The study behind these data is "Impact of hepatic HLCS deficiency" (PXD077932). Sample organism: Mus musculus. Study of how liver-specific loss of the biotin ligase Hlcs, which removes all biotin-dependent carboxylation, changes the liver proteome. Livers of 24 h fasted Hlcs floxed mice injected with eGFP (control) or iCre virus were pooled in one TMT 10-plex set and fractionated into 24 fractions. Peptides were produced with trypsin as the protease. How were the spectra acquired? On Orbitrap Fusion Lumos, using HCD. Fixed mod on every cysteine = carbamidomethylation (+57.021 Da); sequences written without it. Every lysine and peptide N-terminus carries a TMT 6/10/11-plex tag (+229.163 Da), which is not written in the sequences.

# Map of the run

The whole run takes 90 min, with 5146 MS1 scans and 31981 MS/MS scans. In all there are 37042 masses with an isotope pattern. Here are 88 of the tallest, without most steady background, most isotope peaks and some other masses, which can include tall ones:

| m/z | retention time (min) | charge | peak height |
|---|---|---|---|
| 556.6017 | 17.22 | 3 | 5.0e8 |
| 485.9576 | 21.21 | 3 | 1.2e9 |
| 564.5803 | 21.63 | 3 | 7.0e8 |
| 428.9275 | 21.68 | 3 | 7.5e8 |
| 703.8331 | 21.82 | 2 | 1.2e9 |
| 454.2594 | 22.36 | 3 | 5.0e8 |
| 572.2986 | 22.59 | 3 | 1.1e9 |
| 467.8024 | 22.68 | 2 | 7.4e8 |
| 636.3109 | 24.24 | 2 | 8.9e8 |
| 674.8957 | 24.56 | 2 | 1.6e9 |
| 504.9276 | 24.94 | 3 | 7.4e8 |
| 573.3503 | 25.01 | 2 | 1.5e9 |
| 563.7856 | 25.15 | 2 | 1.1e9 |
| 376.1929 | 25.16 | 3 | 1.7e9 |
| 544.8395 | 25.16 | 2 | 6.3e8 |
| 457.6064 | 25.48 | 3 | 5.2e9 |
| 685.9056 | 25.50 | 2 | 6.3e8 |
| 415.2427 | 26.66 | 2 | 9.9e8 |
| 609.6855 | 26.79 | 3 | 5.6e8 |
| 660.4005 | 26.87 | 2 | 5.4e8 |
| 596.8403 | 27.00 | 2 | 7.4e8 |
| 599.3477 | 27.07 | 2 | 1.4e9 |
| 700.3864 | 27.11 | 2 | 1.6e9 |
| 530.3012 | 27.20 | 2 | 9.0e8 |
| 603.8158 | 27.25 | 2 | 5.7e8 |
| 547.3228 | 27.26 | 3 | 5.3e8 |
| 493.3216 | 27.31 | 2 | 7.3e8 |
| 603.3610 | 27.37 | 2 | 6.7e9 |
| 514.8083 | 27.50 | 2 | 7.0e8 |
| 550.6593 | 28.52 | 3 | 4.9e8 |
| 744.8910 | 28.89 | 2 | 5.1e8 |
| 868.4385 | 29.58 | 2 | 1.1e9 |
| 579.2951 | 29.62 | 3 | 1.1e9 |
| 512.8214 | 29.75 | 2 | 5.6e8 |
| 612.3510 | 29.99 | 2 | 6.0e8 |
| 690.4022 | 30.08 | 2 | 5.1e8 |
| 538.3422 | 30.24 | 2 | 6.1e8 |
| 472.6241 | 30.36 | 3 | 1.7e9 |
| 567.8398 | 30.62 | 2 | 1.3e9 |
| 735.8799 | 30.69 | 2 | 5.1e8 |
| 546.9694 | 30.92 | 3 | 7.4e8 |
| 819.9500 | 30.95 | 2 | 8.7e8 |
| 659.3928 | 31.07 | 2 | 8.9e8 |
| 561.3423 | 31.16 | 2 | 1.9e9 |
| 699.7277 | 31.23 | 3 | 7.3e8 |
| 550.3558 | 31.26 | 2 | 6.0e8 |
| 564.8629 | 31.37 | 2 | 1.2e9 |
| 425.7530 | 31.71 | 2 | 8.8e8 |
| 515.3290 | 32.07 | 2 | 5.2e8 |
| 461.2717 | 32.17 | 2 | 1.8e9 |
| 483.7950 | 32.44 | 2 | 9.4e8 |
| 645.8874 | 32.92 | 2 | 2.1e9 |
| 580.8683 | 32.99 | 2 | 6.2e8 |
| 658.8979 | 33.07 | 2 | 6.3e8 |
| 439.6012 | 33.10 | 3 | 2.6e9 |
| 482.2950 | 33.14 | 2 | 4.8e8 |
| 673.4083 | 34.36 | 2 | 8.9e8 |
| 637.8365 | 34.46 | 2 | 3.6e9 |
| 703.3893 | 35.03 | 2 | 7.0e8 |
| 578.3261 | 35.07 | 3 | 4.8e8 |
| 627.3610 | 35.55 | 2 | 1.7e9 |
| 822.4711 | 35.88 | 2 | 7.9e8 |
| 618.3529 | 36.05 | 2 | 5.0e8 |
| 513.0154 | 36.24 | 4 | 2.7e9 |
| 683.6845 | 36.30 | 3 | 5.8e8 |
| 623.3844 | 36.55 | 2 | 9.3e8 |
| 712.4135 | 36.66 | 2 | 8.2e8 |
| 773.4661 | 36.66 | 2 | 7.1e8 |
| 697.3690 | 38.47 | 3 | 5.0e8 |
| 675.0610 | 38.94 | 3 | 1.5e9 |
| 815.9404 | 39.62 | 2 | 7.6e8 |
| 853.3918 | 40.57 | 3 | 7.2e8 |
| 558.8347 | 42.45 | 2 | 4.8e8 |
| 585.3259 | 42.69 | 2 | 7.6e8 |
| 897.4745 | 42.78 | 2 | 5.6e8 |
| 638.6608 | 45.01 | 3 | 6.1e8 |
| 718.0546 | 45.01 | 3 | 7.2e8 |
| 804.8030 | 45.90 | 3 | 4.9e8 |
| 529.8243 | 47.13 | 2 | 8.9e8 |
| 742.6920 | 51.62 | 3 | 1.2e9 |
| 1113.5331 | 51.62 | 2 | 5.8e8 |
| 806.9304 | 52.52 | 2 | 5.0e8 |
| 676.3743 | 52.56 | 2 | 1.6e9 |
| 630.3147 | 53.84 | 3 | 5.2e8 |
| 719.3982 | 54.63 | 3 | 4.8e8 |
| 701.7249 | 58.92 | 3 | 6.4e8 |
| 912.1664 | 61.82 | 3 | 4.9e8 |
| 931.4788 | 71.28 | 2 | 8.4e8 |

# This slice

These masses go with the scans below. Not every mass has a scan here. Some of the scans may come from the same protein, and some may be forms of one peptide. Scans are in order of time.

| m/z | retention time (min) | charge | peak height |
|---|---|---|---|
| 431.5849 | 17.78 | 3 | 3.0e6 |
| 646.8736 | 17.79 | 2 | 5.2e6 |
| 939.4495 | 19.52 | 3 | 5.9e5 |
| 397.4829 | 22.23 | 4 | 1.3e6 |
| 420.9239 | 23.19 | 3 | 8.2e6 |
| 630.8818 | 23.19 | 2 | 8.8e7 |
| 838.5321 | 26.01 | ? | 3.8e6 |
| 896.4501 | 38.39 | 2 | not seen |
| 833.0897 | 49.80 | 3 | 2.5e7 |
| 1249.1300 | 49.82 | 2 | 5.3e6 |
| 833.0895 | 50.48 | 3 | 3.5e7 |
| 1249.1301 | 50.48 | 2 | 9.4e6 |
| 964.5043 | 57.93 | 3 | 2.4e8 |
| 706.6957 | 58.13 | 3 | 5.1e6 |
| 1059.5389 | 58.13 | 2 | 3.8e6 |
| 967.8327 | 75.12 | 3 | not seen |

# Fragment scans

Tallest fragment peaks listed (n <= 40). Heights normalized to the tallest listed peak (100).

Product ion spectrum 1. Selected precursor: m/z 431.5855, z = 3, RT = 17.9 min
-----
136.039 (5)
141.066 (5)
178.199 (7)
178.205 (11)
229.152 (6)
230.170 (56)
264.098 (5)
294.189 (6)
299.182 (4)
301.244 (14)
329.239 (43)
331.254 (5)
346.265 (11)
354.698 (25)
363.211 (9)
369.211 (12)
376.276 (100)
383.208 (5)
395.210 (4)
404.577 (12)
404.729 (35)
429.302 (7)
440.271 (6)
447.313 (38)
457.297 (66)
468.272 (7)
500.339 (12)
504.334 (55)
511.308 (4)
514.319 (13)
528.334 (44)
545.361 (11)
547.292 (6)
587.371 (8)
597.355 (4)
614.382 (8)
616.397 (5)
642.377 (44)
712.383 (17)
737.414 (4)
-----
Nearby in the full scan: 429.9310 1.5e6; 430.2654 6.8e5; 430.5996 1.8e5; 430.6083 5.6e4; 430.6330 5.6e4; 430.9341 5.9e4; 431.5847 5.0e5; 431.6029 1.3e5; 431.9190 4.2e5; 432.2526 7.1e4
Call: VQANM(+15.99)GAK
Assignment confidence: 0.99
Source protein: Methylmalonate-semialdehyde/malonate-semialdehyde dehydrogenase [acylating], mitochondrial (Aldh6a1, Q9EQ20)
Matched peaks:
-----
136.039 (5) (unassigned)
141.066 (5) (unassigned)
178.199 (7) (unassigned)
178.205 (11) (unassigned)
229.152 (6) (unassigned)
230.170 (56) (cleaved tag)
264.098 (5) (unassigned)
294.189 (6) (unassigned)
299.182 (4) (unassigned)
301.244 (14) (a1)
329.239 (43) (b1)
331.254 (5) (unassigned)
346.265 (11) (unassigned)
354.698 (25) (unassigned)
363.211 (9) (unassigned)
369.211 (12) (unassigned)
376.276 (100) (y1)
383.208 (5) (y5^2)
395.210 (4) (unassigned)
404.577 (12) (unassigned)
404.729 (35) (unassigned)
429.302 (7) (a2)
440.271 (6) (b2-17)
447.313 (38) (y2)
457.297 (66) (b2)
468.272 (7) (unassigned)
500.339 (12) (a3)
504.334 (55) (y3)
511.308 (4) (b3-17)
514.319 (13) (unassigned)
528.334 (44) (b3)
545.361 (11) (unassigned)
547.292 (6) (unassigned)
587.371 (8) (y4-64)
597.355 (4) (unassigned)
614.382 (8) (a4)
616.397 (5) (unassigned)
642.377 (44) (b4)
712.383 (17) (unassigned)
737.414 (4) (unassigned)
-----

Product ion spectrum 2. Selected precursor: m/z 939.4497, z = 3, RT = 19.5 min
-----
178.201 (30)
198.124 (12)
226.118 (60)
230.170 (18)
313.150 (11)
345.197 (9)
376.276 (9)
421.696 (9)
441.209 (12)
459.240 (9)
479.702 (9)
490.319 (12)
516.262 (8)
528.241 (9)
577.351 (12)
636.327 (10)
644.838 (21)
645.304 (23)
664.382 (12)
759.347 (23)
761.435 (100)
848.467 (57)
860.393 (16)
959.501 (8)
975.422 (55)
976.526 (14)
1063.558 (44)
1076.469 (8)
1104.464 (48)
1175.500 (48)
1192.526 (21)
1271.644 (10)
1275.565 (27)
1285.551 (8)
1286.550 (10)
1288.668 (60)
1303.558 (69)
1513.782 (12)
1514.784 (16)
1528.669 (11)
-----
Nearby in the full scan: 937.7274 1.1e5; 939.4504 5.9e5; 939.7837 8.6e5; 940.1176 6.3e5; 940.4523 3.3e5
Call: DGGGENTDEAQPQPQSQSPSSNK
Assignment confidence: 0.99
Source protein: Serine/threonine-protein phosphatase 2A 56 kDa regulatory subunit (Ppp2r5d, Q7TNL5)
Matched peaks:
-----
178.201 (30) (unassigned)
198.124 (12) (internal-QP-28)
226.118 (60) (internal-QP)
230.170 (18) (cleaved tag)
313.150 (11) (internal-PQS)
345.197 (9) (b1)
376.276 (9) (y1)
421.696 (9) (unassigned)
441.209 (12) (internal-QPQS)
459.240 (9) (b3)
479.702 (9) (unassigned)
490.319 (12) (y2)
516.262 (8) (b4)
528.241 (9) (internal-PQSQS)
577.351 (12) (y3)
636.327 (10) (y10-17^2)
644.838 (21) (y10^2)
645.304 (23) (b5)
664.382 (12) (y4)
759.347 (23) (b6)
761.435 (100) (y5)
848.467 (57) (y6)
860.393 (16) (b7)
959.501 (8) (y7-17)
975.422 (55) (b8)
976.526 (14) (y7)
1063.558 (44) (y8)
1076.469 (8) (a9)
1104.464 (48) (b9)
1175.500 (48) (b10)
1192.526 (21) (unassigned)
1271.644 (10) (y10-17)
1275.565 (27) (a11)
1285.551 (8) (b11-18)
1286.550 (10) (b11-18+i)
1288.668 (60) (y10)
1303.558 (69) (b11)
1513.782 (12) (y12)
1514.784 (16) (y12+i)
1528.669 (11) (b13)
-----

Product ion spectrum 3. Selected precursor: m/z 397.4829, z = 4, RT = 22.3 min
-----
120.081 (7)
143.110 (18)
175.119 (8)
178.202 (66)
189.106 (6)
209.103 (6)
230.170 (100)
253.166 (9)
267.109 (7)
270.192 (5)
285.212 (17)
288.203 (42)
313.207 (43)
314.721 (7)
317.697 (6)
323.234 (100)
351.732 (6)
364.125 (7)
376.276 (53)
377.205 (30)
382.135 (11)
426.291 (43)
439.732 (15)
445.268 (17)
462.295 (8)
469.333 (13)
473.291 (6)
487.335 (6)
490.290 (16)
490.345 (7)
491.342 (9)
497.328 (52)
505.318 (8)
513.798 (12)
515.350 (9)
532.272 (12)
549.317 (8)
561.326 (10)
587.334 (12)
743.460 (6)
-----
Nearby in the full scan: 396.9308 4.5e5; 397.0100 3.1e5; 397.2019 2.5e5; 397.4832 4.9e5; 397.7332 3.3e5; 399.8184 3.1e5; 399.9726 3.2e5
Call: M(+15.99)LAHEDLRK
Assignment confidence: 0.99
Source protein: ADP-ribosylation factor-like protein 5A (Arl5a, Q80ZU0) (or a close relative)
Matched peaks:
-----
120.081 (7) (unassigned)
143.110 (18) (unassigned)
175.119 (8) (unassigned)
178.202 (66) (unassigned)
189.106 (6) (unassigned)
209.103 (6) (unassigned)
230.170 (100) (cleaved tag)
253.166 (9) (unassigned)
267.109 (7) (unassigned)
270.192 (5) (unassigned)
285.212 (17) (unassigned)
288.203 (42) (unassigned)
313.207 (43) (unassigned)
314.721 (7) (y3-17^2)
317.697 (6) (unassigned)
323.234 (100) (y3^2)
351.732 (6) (unassigned)
364.125 (7) (internal-HED-18)
376.276 (53) (y1)
377.205 (30) (b1)
382.135 (11) (internal-HED)
426.291 (43) (b2-64)
439.732 (15) (unassigned)
445.268 (17) (y5^2)
462.295 (8) (a2)
469.333 (13) (unassigned)
473.291 (6) (unassigned)
487.335 (6) (unassigned)
490.290 (16) (b2)
490.345 (7) (unassigned)
491.342 (9) (unassigned)
497.328 (52) (b3-64)
505.318 (8) (unassigned)
513.798 (12) (y6^2)
515.350 (9) (y2-17)
532.272 (12) (unassigned)
549.317 (8) (y7^2)
561.326 (10) (b3)
587.334 (12) (unassigned)
743.460 (6) (y4-17)
-----

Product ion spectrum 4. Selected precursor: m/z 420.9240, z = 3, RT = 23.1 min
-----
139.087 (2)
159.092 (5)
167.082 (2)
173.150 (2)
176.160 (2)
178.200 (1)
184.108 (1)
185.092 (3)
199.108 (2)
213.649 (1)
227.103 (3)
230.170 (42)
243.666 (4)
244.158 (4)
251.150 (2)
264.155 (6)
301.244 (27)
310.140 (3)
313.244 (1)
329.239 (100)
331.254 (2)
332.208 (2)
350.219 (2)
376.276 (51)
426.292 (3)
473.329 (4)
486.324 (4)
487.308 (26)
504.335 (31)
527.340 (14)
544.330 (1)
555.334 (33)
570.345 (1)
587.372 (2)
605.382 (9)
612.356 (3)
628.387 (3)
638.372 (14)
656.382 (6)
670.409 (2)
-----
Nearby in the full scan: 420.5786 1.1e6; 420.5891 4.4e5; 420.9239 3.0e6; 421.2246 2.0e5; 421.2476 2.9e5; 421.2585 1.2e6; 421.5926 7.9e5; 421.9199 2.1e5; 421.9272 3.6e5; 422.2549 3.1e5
Call: VPETTQK
Assignment confidence: 0.99
Source protein: GTP:AMP phosphotransferase AK3, mitochondrial (Ak3, Q9WTP7)
Matched peaks:
-----
139.087 (2) (unassigned)
159.092 (5) (unassigned)
167.082 (2) (unassigned)
173.150 (2) (unassigned)
176.160 (2) (unassigned)
178.200 (1) (unassigned)
184.108 (1) (unassigned)
185.092 (3) (unassigned)
199.108 (2) (internal-PE-28)
213.649 (1) (unassigned)
227.103 (3) (internal-PE)
230.170 (42) (cleaved tag)
243.666 (4) (unassigned)
244.158 (4) (y2-17^2)
251.150 (2) (unassigned)
264.155 (6) (unassigned)
301.244 (27) (a1)
310.140 (3) (unassigned)
313.244 (1) (unassigned)
329.239 (100) (b1)
331.254 (2) (unassigned)
332.208 (2) (unassigned)
350.219 (2) (unassigned)
376.276 (51) (y1)
426.292 (3) (b2)
473.329 (4) (unassigned)
486.324 (4) (y2-18)
487.308 (26) (y2-17)
504.335 (31) (y2)
527.340 (14) (a3)
544.330 (1) (unassigned)
555.334 (33) (b3)
570.345 (1) (unassigned)
587.372 (2) (y3-18)
605.382 (9) (y3)
612.356 (3) (unassigned)
628.387 (3) (a4)
638.372 (14) (b4-18)
656.382 (6) (b4)
670.409 (2) (unassigned)
-----

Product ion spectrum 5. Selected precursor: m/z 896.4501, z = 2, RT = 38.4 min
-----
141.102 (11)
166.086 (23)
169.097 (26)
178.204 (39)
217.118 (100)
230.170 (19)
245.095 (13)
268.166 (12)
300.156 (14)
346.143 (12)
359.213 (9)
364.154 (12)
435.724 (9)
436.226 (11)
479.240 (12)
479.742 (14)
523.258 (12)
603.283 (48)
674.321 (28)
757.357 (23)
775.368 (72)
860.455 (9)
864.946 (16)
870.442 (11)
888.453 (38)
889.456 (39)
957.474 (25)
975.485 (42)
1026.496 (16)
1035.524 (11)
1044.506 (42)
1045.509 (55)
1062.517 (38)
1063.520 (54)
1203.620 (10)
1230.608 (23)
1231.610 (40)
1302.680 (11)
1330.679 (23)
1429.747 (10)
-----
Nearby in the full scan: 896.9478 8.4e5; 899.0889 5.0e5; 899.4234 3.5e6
Call: EEDATLSSPAVVM(+15.99)PT
Assignment confidence: 0.99
Source protein: Methylmalonate-semialdehyde/malonate-semialdehyde dehydrogenase [acylating], mitochondrial (Aldh6a1, Q9EQ20)
Matched peaks:
-----
141.102 (11) (internal-PA-28)
166.086 (23) (unassigned)
169.097 (26) (internal-PA)
178.204 (39) (unassigned)
217.118 (100) (y2)
230.170 (19) (cleaved tag)
245.095 (13) (internal-M(+15.99)P)
268.166 (12) (internal-PAV)
300.156 (14) (y3-64)
346.143 (12) (y3-18)
359.213 (9) (b1)
364.154 (12) (y3)
435.724 (9) (unassigned)
436.226 (11) (unassigned)
479.240 (12) (unassigned)
479.742 (14) (unassigned)
523.258 (12) (unassigned)
603.283 (48) (b3)
674.321 (28) (b4)
757.357 (23) (b5-18)
775.368 (72) (b5)
860.455 (9) (a6)
864.946 (16) (unassigned)
870.442 (11) (b6-18)
888.453 (38) (b6)
889.456 (39) (b6+i)
957.474 (25) (b7-18)
975.485 (42) (b7)
1026.496 (16) (unassigned)
1035.524 (11) (unassigned)
1044.506 (42) (b8-18)
1045.509 (55) (b8-18+i)
1062.517 (38) (b8)
1063.520 (54) (unassigned)
1203.620 (10) (unassigned)
1230.608 (23) (b10)
1231.610 (40) (unassigned)
1302.680 (11) (unassigned)
1330.679 (23) (unassigned)
1429.747 (10) (unassigned)
-----

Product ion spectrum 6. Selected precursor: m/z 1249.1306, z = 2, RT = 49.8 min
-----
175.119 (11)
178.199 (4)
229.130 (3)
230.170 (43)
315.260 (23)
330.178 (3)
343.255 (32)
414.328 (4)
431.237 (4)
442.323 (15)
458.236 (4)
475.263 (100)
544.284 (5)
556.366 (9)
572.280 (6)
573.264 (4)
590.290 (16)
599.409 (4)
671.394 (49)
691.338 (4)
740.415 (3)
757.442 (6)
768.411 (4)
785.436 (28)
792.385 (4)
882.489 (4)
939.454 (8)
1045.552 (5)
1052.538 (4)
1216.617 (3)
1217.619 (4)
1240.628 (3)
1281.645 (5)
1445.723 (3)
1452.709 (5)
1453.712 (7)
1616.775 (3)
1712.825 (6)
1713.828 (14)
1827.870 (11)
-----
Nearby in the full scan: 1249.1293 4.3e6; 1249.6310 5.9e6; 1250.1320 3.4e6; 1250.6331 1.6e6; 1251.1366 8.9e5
Call: IVNDNPYGNGTAIFTTN(+0.98)GATAR
Assignment confidence: 0.99
Source protein: Methylmalonate-semialdehyde/malonate-semialdehyde dehydrogenase [acylating], mitochondrial (Aldh6a1, Q9EQ20)
Matched peaks:
-----
175.119 (11) (y1)
178.199 (4) (unassigned)
229.130 (3) (y2-17)
230.170 (43) (cleaved tag)
315.260 (23) (a1)
330.178 (3) (y3-17)
343.255 (32) (b1)
414.328 (4) (a2)
431.237 (4) (unassigned)
442.323 (15) (b2)
458.236 (4) (y5-17)
475.263 (100) (y5)
544.284 (5) (unassigned)
556.366 (9) (b3)
572.280 (6) (y6-18)
573.264 (4) (y6-17)
590.290 (16) (y6)
599.409 (4) (unassigned)
671.394 (49) (b4)
691.338 (4) (y7)
740.415 (3) (unassigned)
757.442 (6) (a5)
768.411 (4) (b5-17)
785.436 (28) (b5)
792.385 (4) (y8)
882.489 (4) (b6)
939.454 (8) (y9)
1045.552 (5) (b7)
1052.538 (4) (y10)
1216.617 (3) (b9)
1217.619 (4) (b9+i)
1240.628 (3) (prec-17^2)
1281.645 (5) (y13)
1445.723 (3) (b12)
1452.709 (5) (y15)
1453.712 (7) (y15+i)
1616.775 (3) (unassigned)
1712.825 (6) (y17)
1713.828 (14) (unassigned)
1827.870 (11) (unassigned)
-----

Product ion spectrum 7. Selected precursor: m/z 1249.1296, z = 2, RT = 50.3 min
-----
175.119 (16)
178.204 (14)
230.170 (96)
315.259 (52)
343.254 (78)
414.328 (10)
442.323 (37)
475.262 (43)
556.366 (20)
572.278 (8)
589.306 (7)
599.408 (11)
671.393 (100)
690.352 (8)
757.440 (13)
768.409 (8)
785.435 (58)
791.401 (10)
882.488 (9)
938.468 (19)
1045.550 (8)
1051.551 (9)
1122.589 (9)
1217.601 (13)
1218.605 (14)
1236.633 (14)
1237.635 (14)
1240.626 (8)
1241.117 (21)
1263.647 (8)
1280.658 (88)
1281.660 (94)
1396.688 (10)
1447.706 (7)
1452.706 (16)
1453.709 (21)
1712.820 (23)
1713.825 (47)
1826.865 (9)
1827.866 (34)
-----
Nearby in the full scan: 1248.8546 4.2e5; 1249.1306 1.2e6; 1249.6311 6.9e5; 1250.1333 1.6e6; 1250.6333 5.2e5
The same precursor as scan 6. A modification may sit on another residue here, which would move the fragments between the two sites. Recurring here: that scan's b4, b5, b6, b7, y1, y5, y15 and y17.
Call: IVNDNPYGN(+0.98)GTAIFTTNGATAR
Assignment confidence: 0.99
Source protein: Methylmalonate-semialdehyde/malonate-semialdehyde dehydrogenase [acylating], mitochondrial (Aldh6a1, Q9EQ20)
Matched peaks:
-----
175.119 (16) (y1)
178.204 (14) (unassigned)
230.170 (96) (cleaved tag)
315.259 (52) (a1)
343.254 (78) (b1)
414.328 (10) (a2)
442.323 (37) (b2)
475.262 (43) (y5)
556.366 (20) (b3)
572.278 (8) (y6-17)
589.306 (7) (y6)
599.408 (11) (unassigned)
671.393 (100) (b4)
690.352 (8) (y7)
757.440 (13) (a5)
768.409 (8) (b5-17)
785.435 (58) (b5)
791.401 (10) (y8)
882.488 (9) (b6)
938.468 (19) (y9)
1045.550 (8) (b7)
1051.551 (9) (y10)
1122.589 (9) (y11)
1217.601 (13) (b9)
1218.605 (14) (b9+i)
1236.633 (14) (unassigned)
1237.635 (14) (unassigned)
1240.626 (8) (prec-17^2)
1241.117 (21) (prec-17^2+i)
1263.647 (8) (unassigned)
1280.658 (88) (y13)
1281.660 (94) (y13+i)
1396.688 (10) (unassigned)
1447.706 (7) (unassigned)
1452.706 (16) (y15)
1453.709 (21) (y15+i)
1712.820 (23) (y17)
1713.825 (47) (y17+i)
1826.865 (9) (y18)
1827.866 (34) (unassigned)
-----

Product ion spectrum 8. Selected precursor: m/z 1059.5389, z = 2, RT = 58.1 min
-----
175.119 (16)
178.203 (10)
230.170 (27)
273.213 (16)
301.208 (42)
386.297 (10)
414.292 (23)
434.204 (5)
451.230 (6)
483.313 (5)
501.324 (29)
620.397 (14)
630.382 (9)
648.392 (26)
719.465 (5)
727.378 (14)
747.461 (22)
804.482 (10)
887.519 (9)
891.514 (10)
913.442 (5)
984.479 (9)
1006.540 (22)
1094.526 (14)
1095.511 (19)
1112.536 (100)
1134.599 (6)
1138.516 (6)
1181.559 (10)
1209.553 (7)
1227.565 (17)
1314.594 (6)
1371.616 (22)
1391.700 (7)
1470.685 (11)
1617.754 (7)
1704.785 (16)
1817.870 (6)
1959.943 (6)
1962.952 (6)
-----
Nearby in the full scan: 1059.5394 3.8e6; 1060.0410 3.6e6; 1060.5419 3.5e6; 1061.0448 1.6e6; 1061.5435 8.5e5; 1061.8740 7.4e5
Call: AISFVGSN(+0.98)QAGEYIFER
Assignment confidence: 0.99
Source protein: Methylmalonate-semialdehyde/malonate-semialdehyde dehydrogenase [acylating], mitochondrial (Aldh6a1, Q9EQ20)
Matched peaks:
-----
175.119 (16) (y1)
178.203 (10) (unassigned)
230.170 (27) (cleaved tag)
273.213 (16) (a1)
301.208 (42) (b1)
386.297 (10) (a2)
414.292 (23) (b2)
434.204 (5) (y3-17)
451.230 (6) (y3)
483.313 (5) (b3-18)
501.324 (29) (b3)
620.397 (14) (a4)
630.382 (9) (b4-18)
648.392 (26) (b4)
719.465 (5) (a5)
727.378 (14) (y5)
747.461 (22) (b5)
804.482 (10) (b6)
887.519 (9) (unassigned)
891.514 (10) (b7)
913.442 (5) (y7)
984.479 (9) (y8)
1006.540 (22) (b8)
1094.526 (14) (y9-18)
1095.511 (19) (y9-17)
1112.536 (100) (y9)
1134.599 (6) (b9)
1138.516 (6) (unassigned)
1181.559 (10) (unassigned)
1209.553 (7) (y10-18)
1227.565 (17) (y10)
1314.594 (6) (y11)
1371.616 (22) (y12)
1391.700 (7) (b12)
1470.685 (11) (y13)
1617.754 (7) (y14)
1704.785 (16) (y15)
1817.870 (6) (y16)
1959.943 (6) (unassigned)
1962.952 (6) (unassigned)
-----

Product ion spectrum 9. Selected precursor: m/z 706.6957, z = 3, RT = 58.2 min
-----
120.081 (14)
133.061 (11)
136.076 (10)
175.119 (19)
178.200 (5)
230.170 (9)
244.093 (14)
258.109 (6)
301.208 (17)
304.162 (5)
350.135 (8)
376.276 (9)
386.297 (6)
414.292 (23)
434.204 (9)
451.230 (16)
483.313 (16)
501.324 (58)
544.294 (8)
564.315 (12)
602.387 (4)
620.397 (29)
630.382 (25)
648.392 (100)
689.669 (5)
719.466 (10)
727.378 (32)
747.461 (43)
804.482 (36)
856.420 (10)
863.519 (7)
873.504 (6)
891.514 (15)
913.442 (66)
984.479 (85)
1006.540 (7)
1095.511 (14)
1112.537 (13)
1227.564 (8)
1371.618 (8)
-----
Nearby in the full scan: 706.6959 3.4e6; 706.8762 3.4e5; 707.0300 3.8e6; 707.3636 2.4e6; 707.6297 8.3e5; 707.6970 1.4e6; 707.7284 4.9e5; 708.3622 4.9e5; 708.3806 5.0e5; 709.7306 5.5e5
The same neutral mass as scan 8, at another charge and at about the same time. The peaks in common include scan 8's y1, y3, y5, y7, y8, y9, y10 and y12.
Call: AISFVGSN(+0.98)QAGEYIFER
Assignment confidence: 0.99
Source protein: Methylmalonate-semialdehyde/malonate-semialdehyde dehydrogenase [acylating], mitochondrial (Aldh6a1, Q9EQ20)
Matched peaks:
-----
120.081 (14) (imm F)
133.061 (11) (unassigned)
136.076 (10) (imm Y)
175.119 (19) (y1)
178.200 (5) (unassigned)
230.170 (9) (cleaved tag)
244.093 (14) (internal-N(+0.98)Q)
258.109 (6) (internal-AGE)
301.208 (17) (b1)
304.162 (5) (y2)
350.135 (8) (internal-GEY)
376.276 (9) (unassigned)
386.297 (6) (a2)
414.292 (23) (b2)
434.204 (9) (y3-17)
451.230 (16) (y3)
483.313 (16) (b3-18)
501.324 (58) (b3)
544.294 (8) (unassigned)
564.315 (12) (y4)
602.387 (4) (unassigned)
620.397 (29) (a4)
630.382 (25) (b4-18)
648.392 (100) (b4)
689.669 (5) (unassigned)
719.466 (10) (a5)
727.378 (32) (y5)
747.461 (43) (b5)
804.482 (36) (b6)
856.420 (10) (y6)
863.519 (7) (a7)
873.504 (6) (b7-18)
891.514 (15) (b7)
913.442 (66) (y7)
984.479 (85) (y8)
1006.540 (7) (b8)
1095.511 (14) (y9-17)
1112.537 (13) (y9)
1227.564 (8) (y10)
1371.618 (8) (y12)
-----

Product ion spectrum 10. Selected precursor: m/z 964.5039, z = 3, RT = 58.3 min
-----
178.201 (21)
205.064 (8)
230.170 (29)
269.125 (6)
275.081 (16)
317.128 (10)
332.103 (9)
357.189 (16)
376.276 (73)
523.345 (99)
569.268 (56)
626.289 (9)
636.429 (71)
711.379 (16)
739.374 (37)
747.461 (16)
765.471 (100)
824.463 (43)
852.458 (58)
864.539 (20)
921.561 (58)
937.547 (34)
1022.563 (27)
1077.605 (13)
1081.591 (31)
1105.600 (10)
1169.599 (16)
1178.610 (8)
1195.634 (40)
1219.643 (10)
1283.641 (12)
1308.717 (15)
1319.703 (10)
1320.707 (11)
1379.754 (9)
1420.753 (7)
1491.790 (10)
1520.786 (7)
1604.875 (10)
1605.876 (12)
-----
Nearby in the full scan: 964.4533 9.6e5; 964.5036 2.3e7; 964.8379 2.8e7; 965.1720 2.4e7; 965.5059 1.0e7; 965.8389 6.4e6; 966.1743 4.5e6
Call: no peptide assigned

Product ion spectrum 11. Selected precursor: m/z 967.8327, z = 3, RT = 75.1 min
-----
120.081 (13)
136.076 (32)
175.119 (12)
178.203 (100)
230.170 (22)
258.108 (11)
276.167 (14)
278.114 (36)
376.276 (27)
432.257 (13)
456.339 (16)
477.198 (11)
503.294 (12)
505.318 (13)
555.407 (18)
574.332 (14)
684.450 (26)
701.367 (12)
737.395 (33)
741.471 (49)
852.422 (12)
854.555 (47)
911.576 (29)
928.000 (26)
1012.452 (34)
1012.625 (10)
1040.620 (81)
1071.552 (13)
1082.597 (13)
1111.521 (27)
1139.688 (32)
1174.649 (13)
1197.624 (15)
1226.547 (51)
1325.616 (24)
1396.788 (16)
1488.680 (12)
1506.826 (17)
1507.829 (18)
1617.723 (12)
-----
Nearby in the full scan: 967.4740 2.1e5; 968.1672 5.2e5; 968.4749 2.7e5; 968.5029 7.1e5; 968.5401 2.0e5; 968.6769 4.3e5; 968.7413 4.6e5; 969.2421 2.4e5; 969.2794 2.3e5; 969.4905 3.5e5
Call: DVEQLEQLIDNHDVIFLLM(+15.99)DTR
Assignment confidence: 0.60
Other contenders: AMSM(+15.99)VSILTNTMEELEESRQK (prob. 0.10)
Source protein: Ubiquitin-like modifier-activating enzyme ATG7 (Atg7, Q9D906), if the peptide is right
Matched peaks (top candidate):
-----
120.081 (13) (imm F)
136.076 (32) (unassigned)
175.119 (12) (y1)
178.203 (100) (unassigned)
230.170 (22) (cleaved tag)
258.108 (11) (unassigned)
276.167 (14) (y2)
278.114 (36) (unassigned)
376.276 (27) (unassigned)
432.257 (13) (unassigned)
456.339 (16) (unassigned)
477.198 (11) (unassigned)
503.294 (12) (unassigned)
505.318 (13) (unassigned)
555.407 (18) (unassigned)
574.332 (14) (unassigned)
684.450 (26) (unassigned)
701.367 (12) (b4)
737.395 (33) (unassigned)
741.471 (49) (unassigned)
852.422 (12) (unassigned)
854.555 (47) (unassigned)
911.576 (29) (unassigned)
928.000 (26) (unassigned)
1012.452 (34) (unassigned)
1012.625 (10) (unassigned)
1040.620 (81) (unassigned)
1071.552 (13) (b7)
1082.597 (13) (unassigned)
1111.521 (27) (unassigned)
1139.688 (32) (unassigned)
1174.649 (13) (y10-64)
1197.624 (15) (unassigned)
1226.547 (51) (unassigned)
1325.616 (24) (unassigned)
1396.788 (16) (unassigned)
1488.680 (12) (unassigned)
1506.826 (17) (unassigned)
1507.829 (18) (unassigned)
1617.723 (12) (unassigned)
-----

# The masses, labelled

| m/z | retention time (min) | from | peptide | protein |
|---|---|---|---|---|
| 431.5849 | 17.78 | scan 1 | VQANM(+15.99)GAK | Aldh6a1 |
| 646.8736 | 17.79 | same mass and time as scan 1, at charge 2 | VQANM(+15.99)GAK | Aldh6a1 |
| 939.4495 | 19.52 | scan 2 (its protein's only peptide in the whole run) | DGGGENTDEAQPQPQSQSPSSNK | Ppp2r5d (rests on one peptide) |
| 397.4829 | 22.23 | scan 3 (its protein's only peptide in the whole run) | M(+15.99)LAHEDLRK | Arl5a (or a close relative) (rests on one peptide) |
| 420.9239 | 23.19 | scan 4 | VPETTQK | Ak3 |
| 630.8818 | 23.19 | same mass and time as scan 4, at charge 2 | VPETTQK | Ak3 |
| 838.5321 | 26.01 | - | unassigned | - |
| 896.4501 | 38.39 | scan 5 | EEDATLSSPAVVM(+15.99)PT | Aldh6a1 |
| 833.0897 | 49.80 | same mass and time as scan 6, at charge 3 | IVNDNPYGNGTAIFTTN(+0.98)GATAR | Aldh6a1 |
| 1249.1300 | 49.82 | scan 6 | IVNDNPYGNGTAIFTTN(+0.98)GATAR | Aldh6a1 |
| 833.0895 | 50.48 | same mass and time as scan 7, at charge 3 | IVNDNPYGN(+0.98)GTAIFTTNGATAR | Aldh6a1 |
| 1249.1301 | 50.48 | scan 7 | IVNDNPYGN(+0.98)GTAIFTTNGATAR | Aldh6a1 |
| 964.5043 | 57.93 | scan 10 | unassigned | - |
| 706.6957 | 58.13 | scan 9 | AISFVGSN(+0.98)QAGEYIFER | Aldh6a1 |
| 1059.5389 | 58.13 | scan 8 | AISFVGSN(+0.98)QAGEYIFER | Aldh6a1 |
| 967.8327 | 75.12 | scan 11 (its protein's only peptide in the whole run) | DVEQLEQLIDNHDVIFLLM(+15.99)DTR (uncertain) | Atg7, if the peptide is right (rests on one peptide) |

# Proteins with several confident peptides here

- Scans 1, 5, 6, 7, 8 and 9: 4 peptides of Methylmalonate-semialdehyde/malonate-semialdehyde dehydrogenase [acylating], mitochondrial (Aldh6a1, Q9EQ20). These scans cover residues 256-272, 280-287, 437-458 and 518-532 of its 535 residues.